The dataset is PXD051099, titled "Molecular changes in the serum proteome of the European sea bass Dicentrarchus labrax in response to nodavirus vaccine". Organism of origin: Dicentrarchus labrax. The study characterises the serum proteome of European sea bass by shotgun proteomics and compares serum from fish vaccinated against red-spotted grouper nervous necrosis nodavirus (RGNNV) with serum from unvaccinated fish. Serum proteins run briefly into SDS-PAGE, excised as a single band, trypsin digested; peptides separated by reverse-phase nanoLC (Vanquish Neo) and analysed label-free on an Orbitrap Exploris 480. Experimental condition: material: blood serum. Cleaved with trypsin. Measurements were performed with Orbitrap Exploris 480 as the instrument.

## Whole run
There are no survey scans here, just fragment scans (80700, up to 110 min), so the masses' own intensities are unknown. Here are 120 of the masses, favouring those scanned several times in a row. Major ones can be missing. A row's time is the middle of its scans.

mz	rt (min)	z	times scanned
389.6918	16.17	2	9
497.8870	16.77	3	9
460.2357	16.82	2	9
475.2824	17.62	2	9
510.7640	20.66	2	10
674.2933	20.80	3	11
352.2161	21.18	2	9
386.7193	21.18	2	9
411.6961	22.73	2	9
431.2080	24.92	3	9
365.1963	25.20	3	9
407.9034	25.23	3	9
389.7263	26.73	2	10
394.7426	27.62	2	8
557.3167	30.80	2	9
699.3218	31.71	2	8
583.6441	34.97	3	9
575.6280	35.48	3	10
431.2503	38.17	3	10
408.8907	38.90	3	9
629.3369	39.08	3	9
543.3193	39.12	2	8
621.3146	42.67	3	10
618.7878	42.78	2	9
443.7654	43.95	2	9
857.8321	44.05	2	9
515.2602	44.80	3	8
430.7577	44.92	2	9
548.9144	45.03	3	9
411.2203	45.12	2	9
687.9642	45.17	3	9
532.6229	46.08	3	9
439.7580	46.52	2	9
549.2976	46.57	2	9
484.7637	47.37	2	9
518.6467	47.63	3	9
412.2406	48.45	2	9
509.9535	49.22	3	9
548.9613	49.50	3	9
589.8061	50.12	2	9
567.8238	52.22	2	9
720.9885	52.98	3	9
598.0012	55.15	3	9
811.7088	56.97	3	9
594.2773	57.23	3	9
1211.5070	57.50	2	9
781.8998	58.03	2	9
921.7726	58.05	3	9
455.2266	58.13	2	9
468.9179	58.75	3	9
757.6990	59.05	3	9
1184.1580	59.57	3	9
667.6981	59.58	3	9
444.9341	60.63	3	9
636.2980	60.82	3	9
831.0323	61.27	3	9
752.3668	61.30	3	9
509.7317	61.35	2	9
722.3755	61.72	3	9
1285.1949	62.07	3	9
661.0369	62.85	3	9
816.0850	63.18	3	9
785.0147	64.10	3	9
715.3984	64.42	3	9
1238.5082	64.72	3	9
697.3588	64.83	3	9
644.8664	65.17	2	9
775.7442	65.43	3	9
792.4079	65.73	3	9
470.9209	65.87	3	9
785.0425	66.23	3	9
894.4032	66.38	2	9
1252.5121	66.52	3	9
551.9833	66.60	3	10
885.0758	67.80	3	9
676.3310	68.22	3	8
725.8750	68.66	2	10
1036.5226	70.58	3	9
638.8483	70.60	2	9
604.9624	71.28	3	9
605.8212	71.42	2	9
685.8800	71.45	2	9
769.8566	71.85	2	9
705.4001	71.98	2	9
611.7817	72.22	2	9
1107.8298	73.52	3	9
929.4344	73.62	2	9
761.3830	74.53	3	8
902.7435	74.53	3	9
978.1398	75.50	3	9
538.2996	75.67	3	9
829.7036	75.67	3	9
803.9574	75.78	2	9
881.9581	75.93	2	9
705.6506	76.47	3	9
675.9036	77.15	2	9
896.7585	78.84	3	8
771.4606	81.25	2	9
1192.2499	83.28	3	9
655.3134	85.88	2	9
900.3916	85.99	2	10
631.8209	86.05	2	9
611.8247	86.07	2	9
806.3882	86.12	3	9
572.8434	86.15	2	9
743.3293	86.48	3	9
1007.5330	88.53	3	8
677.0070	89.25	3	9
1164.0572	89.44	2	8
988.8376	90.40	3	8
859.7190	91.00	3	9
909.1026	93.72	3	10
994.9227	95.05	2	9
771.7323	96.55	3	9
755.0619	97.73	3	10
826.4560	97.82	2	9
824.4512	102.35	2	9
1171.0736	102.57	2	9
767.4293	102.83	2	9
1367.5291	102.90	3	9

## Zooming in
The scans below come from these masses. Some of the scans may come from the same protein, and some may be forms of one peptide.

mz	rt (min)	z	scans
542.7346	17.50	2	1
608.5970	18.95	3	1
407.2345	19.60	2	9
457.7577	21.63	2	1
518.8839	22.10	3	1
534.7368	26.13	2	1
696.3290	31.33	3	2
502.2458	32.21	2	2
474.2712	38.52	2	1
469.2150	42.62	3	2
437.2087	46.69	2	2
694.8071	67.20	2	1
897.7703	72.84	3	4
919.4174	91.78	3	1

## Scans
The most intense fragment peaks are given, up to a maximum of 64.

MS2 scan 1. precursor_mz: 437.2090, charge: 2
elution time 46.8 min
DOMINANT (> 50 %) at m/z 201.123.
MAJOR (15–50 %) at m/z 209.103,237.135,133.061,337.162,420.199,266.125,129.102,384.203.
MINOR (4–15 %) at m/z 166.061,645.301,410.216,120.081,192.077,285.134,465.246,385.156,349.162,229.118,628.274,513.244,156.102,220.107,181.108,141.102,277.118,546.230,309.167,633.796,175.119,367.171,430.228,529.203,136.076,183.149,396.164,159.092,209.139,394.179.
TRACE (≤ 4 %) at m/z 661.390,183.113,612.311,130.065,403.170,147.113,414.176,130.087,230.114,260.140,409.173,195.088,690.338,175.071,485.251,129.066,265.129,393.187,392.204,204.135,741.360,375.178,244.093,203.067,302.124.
Candidate peptides:
- DIVHFEN	0.98
Peak identities: immonium F at 120.08, y1 at 133.06, a2 at 201.12, b2 at 229.12, y2-H2O at 244.09, int VHF at 384.20, int HFE-H2O at 396.16, y3 at 409.17, int HFE at 414.18, b4 at 465.25, int VHFE at 513.24, y4-NH3 at 529.20, y4 at 546.23, b5 at 612.31, y5-NH3 at 628.27, y5 at 645.30, b6 at 741.36

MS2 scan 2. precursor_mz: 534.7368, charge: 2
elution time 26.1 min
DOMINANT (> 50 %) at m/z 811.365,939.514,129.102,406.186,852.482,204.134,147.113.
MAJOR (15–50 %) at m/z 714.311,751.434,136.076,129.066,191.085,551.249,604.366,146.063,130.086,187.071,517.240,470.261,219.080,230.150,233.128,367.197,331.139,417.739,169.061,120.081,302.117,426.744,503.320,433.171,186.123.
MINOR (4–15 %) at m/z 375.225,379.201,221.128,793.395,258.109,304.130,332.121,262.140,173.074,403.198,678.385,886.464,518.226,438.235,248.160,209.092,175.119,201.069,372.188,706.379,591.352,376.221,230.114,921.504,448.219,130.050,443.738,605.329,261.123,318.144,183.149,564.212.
Candidate peptides:
- AGEPYGDMTK	0.99
Peak identities: b2 at 129.07, y1-H2O at 129.10, y1-NH3 at 130.09, immonium Y at 136.08, y1 at 147.11, a3 at 230.11, y2-H2O at 230.15, y2 at 248.16, b3 at 258.11, int PYG at 318.14, y3 at 379.20, y7²⁺ at 406.19, int PYGD at 433.17, b5 at 518.23, y5 at 551.25, int PYGDM at 564.21, y6 at 714.31, y7 at 811.37

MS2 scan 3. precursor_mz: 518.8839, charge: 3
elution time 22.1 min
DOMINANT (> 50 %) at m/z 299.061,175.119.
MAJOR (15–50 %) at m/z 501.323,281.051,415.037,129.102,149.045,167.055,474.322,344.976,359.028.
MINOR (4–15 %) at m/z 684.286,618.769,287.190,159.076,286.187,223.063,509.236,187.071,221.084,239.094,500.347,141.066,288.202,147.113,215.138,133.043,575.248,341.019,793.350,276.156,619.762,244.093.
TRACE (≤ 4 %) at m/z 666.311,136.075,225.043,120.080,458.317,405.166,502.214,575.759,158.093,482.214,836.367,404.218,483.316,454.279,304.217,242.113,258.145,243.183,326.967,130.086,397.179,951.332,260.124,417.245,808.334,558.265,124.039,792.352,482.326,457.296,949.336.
Candidate peptides:
- GEMSADRC[+57.0215]DDEIR as its M+1 isotope	0.99
Peak identities: immonium C(cam) at 133.04, y1-NH3 at 158.09, a2 at 159.08, y1 at 175.12, b2 at 187.07, y2 at 288.20, y3 at 417.25, y7²⁺ at 482.21, y9²⁺ at 575.25, y10²⁺ at 618.77, y11²⁺ at 684.29

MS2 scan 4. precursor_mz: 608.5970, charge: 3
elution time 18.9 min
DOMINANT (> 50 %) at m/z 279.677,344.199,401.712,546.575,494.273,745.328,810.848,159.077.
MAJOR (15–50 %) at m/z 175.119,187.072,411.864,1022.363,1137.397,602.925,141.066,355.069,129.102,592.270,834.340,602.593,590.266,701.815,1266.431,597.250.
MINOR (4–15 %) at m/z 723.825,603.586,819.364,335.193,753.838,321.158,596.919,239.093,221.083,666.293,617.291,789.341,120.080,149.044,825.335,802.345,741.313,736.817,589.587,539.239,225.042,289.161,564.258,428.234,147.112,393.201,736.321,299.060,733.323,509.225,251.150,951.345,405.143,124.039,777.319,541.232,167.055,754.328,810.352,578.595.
Candidate peptides:
- GEMSADRC[+57.0215]DDEIRNR	0.99
Peak identities: a2 at 159.08, y1 at 175.12, b2 at 187.07, y4²⁺ at 279.68, y2 at 289.16, y5-H2O²⁺ at 335.19, y5²⁺ at 344.20, y6-NH3²⁺ at 393.20, y6²⁺ at 401.71, b4 at 405.14, y3-NH3 at 428.23, y8²⁺ at 539.24, y13³⁺ at 546.58, y14³⁺ at 589.59, precursor-H2O³⁺ at 602.59, precursor-NH3³⁺ at 602.93, y9²⁺ at 617.29, y10-NH3²⁺ at 666.29, y11-NH3²⁺ at 701.82, y12-NH3²⁺ at 745.33, y12²⁺ at 753.84, y13-H2O²⁺ at 810.35, y13-NH3²⁺ at 810.85, y13²⁺ at 819.36, b14²⁺ at 825.34, b9 at 1022.36, b10 at 1137.40, b11 at 1266.43

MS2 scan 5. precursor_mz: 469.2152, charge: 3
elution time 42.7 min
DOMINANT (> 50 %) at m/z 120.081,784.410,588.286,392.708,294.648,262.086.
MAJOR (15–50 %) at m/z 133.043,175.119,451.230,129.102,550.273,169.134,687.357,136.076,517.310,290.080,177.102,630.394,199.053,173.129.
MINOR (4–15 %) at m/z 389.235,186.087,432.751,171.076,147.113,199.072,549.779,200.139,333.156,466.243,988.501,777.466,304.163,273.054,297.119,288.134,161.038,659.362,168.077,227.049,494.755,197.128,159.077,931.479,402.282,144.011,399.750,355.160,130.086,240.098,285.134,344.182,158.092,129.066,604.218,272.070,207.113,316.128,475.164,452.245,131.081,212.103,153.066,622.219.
Candidate peptides:
- C[+57.0215]EQGFPVHFER	0.99
Peak identities: immonium F at 120.08, a1 at 133.04, y1-NH3 at 158.09, int PV-CO at 169.13, y1 at 175.12, int QG at 186.09, int PV at 197.13, a2 at 262.09, b2-H2O at 272.07, int HF at 285.13, b2 at 290.08, y4²⁺ at 294.65, y2 at 304.16, int QGF at 333.16, y5²⁺ at 344.18, y6²⁺ at 392.71, y3 at 451.23, y7²⁺ at 466.24, b4 at 475.16, y8²⁺ at 494.76, y9-H2O²⁺ at 549.78, y9-NH3²⁺ at 550.27, y4 at 588.29, b5-H2O at 604.22, y5 at 687.36, y6 at 784.41, y7 at 931.48, y8 at 988.50

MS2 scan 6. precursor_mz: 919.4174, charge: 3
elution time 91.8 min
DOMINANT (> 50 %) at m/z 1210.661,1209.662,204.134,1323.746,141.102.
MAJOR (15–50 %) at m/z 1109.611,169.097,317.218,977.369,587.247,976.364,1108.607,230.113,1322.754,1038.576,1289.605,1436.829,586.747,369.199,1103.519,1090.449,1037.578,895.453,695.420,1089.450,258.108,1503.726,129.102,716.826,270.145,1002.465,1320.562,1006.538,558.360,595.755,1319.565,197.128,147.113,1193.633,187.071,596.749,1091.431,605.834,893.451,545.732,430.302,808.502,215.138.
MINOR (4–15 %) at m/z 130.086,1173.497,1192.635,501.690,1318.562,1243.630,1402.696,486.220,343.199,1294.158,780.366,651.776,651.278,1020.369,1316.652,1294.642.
Candidate peptides: no reliable match

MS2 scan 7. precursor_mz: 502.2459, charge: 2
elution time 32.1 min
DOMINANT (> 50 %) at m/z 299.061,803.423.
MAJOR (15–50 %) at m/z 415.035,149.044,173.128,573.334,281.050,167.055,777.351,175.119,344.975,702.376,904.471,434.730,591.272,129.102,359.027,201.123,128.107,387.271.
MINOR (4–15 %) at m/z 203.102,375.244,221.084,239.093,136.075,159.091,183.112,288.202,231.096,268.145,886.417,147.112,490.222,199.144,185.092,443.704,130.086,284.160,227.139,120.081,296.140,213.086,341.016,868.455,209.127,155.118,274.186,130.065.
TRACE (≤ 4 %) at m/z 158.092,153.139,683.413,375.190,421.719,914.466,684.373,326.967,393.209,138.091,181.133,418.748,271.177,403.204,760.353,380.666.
Candidate peptides: unidentified
Some peaks fit a peptide that may have been co-isolated: VTTEADVLR (2+), giving y1 at 175.12, b2 at 201.12, y2 at 288.20, y3 at 387.27, y5 at 573.33, y6 at 702.38, y7 at 803.42, y8 at 904.47

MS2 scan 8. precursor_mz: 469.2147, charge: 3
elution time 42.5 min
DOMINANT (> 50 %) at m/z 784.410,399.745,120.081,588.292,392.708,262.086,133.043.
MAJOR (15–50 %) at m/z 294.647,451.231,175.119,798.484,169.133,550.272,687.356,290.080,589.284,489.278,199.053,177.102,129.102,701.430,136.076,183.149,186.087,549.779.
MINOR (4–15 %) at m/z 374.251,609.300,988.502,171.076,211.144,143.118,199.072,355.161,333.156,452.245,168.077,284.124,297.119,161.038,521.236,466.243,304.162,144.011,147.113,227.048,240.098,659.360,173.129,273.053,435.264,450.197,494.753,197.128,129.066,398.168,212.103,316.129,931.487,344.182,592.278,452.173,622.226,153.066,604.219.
The same precursor as scan 5 and at about the same time. The peaks in common include scan 5's y5, y5²⁺, y6, y6²⁺, y7, y7²⁺, y8 and y8²⁺.
Candidate peptides:
- C[+57.0215]EQGFPVHFER	0.99
Peak identities: immonium F at 120.08, a1 at 133.04, int PV-CO at 169.13, y1 at 175.12, int QG at 186.09, int PV at 197.13, a2 at 262.09, b2 at 290.08, y4²⁺ at 294.65, y2 at 304.16, int QGF at 333.16, y5²⁺ at 344.18, y6²⁺ at 392.71, y3 at 451.23, y7²⁺ at 466.24, y8²⁺ at 494.75, y9-H2O²⁺ at 549.78, y9-NH3²⁺ at 550.27, y4 at 588.29, b5-H2O at 604.22, b5 at 622.23, y5 at 687.36, y6 at 784.41, y7 at 931.49, y8 at 988.50

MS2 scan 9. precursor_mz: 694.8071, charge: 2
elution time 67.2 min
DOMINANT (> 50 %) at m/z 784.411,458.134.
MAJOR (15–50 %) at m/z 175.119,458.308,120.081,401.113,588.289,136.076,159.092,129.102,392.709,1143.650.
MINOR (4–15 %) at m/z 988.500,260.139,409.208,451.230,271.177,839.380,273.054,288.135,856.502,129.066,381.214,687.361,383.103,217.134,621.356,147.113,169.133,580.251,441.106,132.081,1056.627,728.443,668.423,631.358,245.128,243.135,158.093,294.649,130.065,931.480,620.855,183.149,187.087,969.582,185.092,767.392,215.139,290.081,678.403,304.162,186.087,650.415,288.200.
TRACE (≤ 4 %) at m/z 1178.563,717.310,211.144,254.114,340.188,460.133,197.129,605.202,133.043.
Relative to scan 8, this peptide measures about 17.02 Da lighter. Shared peaks include scan 8's y2, y3, y4, y5, y6, y6²⁺, y7 and y8. Moved by the same mass: that scan's b2 to 273.05, b5 to 605.20.
Candidate peptides:
- C[+39.9949]EQGFPVHFER	0.75
Peak identities: immonium F at 120.08, y1-NH3 at 158.09, int PV-CO at 169.13, y1 at 175.12, int QG at 186.09, int PV at 197.13, int FP-CO at 217.13, int FP at 245.13, b2 at 273.05, y2 at 304.16, b3-H2O at 383.10, y6²⁺ at 392.71, b3 at 401.11, b4-NH3 at 441.11, y3 at 451.23, b4 at 458.13, y4 at 588.29, b5 at 605.20, y5 at 687.36, y6 at 784.41, y7 at 931.48, y8 at 988.50

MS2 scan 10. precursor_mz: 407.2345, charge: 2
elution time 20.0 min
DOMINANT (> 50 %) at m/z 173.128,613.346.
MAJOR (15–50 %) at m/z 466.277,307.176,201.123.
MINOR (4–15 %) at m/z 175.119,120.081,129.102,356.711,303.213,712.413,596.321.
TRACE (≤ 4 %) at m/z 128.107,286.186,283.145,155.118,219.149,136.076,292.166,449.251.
Candidate peptides: unknown

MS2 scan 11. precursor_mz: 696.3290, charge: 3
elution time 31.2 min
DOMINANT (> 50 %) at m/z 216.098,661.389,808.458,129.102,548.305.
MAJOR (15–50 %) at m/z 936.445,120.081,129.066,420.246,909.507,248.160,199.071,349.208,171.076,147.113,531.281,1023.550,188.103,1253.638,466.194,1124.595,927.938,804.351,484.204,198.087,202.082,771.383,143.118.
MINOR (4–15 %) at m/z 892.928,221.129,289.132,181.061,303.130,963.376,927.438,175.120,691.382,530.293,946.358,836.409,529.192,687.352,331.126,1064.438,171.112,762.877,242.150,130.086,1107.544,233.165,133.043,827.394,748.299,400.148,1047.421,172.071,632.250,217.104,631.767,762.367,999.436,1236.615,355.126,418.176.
Candidate peptides:
- TNSNEC[+57.0215]KETNTFIQATTK	0.99
Peak identities: immonium F at 120.08, y1-H2O at 129.10, y1-NH3 at 130.09, immonium C(cam) at 133.04, y1 at 147.11, a2 at 188.10, b2-H2O at 198.09, b2-NH3 at 199.07, int NS at 202.08, b2 at 216.10, int IQ at 242.15, y2 at 248.16, int C[+57.0215]K at 289.13, b3 at 303.13, int SNE at 331.13, y3 at 349.21, b4-NH3 at 400.15, int EC[+57.0215]K at 418.18, y4 at 420.25, b5-NH3 at 529.19, y5-H2O at 530.29, y5-NH3 at 531.28, y5 at 548.31, y6 at 661.39, y13-NH3²⁺ at 762.88, y13²⁺ at 771.38, y7 at 808.46, y14-NH3²⁺ at 827.39, y15²⁺ at 892.93, y8 at 909.51, y16-H2O²⁺ at 927.44, y16-NH3²⁺ at 927.94, y16²⁺ at 936.45, b8-NH3 at 946.36, b8 at 963.38, y9 at 1023.55, b9 at 1064.44, y10 at 1124.60, y11-NH3 at 1236.62, y11 at 1253.64

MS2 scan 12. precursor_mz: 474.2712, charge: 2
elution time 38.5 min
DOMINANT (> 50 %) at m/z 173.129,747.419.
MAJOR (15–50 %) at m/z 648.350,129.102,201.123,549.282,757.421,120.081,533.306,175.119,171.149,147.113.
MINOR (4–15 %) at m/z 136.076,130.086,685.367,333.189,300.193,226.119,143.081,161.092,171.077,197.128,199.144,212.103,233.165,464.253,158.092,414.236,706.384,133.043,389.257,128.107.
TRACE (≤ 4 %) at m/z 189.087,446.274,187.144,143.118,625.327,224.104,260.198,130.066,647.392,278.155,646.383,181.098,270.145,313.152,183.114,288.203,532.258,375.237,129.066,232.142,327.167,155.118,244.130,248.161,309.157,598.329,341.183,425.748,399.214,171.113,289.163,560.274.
Candidate peptides:
- SIVVC[+57.0215]TLR	0.99
Peak identities: immonium C(cam) at 133.04, y1-NH3 at 158.09, int VV-CO at 171.15, a2 at 173.13, y1 at 175.12, b2-H2O at 183.11, int VV at 199.14, b2 at 201.12, y2 at 288.20, b3 at 300.19, y4-NH3 at 532.26, y4 at 549.28, y5 at 648.35, y6 at 747.42

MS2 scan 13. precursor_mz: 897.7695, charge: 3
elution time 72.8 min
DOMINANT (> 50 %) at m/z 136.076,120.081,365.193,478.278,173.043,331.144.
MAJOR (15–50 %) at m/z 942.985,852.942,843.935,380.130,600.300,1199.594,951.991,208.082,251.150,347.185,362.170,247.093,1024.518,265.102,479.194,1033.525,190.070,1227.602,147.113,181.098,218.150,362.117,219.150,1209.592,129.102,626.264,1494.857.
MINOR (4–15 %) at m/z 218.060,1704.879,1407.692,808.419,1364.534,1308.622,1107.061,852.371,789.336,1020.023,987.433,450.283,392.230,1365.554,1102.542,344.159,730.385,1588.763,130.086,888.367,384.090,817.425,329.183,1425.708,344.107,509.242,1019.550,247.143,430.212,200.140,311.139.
Candidate peptides: no confident match

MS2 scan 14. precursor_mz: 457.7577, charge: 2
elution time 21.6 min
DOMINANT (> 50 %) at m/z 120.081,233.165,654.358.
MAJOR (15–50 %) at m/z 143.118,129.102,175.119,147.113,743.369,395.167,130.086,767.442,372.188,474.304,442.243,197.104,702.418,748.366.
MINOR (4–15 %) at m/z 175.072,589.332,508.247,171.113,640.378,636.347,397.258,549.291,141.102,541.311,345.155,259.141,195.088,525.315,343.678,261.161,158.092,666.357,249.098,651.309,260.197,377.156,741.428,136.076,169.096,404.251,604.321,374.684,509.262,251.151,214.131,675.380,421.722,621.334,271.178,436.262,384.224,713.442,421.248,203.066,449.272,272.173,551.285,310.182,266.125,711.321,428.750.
Candidate peptides:
- FIEQHIK	0.99
Peak identities: immonium F at 120.08, y1-H2O at 129.10, y1-NH3 at 130.09, y1 at 147.11, a2 at 233.17, int HI at 251.15, y2 at 260.20, b2 at 261.16, int QH at 266.13, b3-H2O at 372.19, int EQH-H2O at 377.16, y6²⁺ at 384.22, int EQH at 395.17, y3 at 397.26, y4 at 525.32, y5-H2O at 636.35, y5 at 654.36, y6 at 767.44
Likely also present: GRIDVVTR (2+), giving y1 at 175.12, b2 at 214.13, b4 at 442.24, y4 at 474.30, b5 at 541.31, y5 at 589.33, b6 at 640.38, y6 at 702.42, b7 at 741.43

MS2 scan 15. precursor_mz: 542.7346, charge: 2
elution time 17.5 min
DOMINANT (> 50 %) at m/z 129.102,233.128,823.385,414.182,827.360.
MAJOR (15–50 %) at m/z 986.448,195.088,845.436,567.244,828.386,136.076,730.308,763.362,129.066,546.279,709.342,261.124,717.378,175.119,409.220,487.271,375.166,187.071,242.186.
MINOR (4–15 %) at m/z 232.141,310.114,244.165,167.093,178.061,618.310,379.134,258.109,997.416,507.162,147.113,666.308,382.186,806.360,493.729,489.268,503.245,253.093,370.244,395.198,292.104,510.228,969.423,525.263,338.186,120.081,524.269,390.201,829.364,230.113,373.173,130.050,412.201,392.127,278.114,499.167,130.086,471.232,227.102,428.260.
Compared with scan 2, the neutral mass is about 16.00 Da heavier. The peaks in common include that scan's b2, b3 and y1. Shifted by that mass, divided by the ion's charge: that scan's y3 to 395.20, y5 to 567.24, y6 to 730.31, y7 to 827.36, y7²⁺ to 414.18.
Candidate peptides:
- AGEPYGDM[+15.9949]TK	0.99
Peak identities: b2 at 129.07, y1-H2O at 129.10, y1-NH3 at 130.09, immonium Y at 136.08, y1 at 147.11, a3 at 230.11, b3 at 258.11, y7-CH4SO²⁺ at 382.19, y3 at 395.20, y7²⁺ at 414.18, y5-CH4SO at 503.25, y4 at 510.23, y5 at 567.24, y6-CH4SO at 666.31, y6 at 730.31, y7-CH4SO at 763.36, y7 at 827.36

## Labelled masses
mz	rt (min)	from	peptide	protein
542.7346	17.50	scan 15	AGEPYGDM[+15.9949]TK	Ribonuclease A-domain domain-containing protein (A0A8C4EP39)
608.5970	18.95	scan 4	GEMSADRC[+57.0215]DDEIRNR	Ribonuclease A-domain domain-containing protein (A0A8C4EP39)
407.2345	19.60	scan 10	unknown	-
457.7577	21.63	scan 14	FIEQHIK	Ribonuclease A-domain domain-containing protein (A0A8C4EP39)
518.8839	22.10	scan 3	GEMSADRC[+57.0215]DDEIR as its M+1 isotope	Ribonuclease A-domain domain-containing protein (A0A8C4EP39)
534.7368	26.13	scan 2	AGEPYGDMTK	Ribonuclease A-domain domain-containing protein (A0A8C4EP39)
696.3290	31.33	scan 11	TNSNEC[+57.0215]KETNTFIQATTK	Ribonuclease A-domain domain-containing protein (A0A8C4EP39)
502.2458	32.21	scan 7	unknown	-
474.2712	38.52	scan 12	SIVVC[+57.0215]TLR	Ribonuclease A-domain domain-containing protein (A0A8C4EP39)
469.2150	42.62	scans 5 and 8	C[+57.0215]EQGFPVHFER	Ribonuclease A-domain domain-containing protein (A0A8C4EP39)
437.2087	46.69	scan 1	DIVHFEN	Ribonuclease A-domain domain-containing protein (A0A8C4EP39)
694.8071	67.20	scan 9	C[+39.9949]EQGFPVHFER (uncertain)	Ribonuclease A-domain domain-containing protein (A0A8C4EP39), if the peptide is right
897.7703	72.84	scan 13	unknown	-
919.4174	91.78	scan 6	unknown	-

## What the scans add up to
- Scans 1, 2, 3, 4, 5, 8, 11, 12, 14 and 15: 8 peptides of Ribonuclease A-domain domain-containing protein (A0A8C4EP39). These scans cover residues 29-50, 55-72, 81-90, 96-103 and 127-144 of its 144 residues. Scan 9 may belong here too.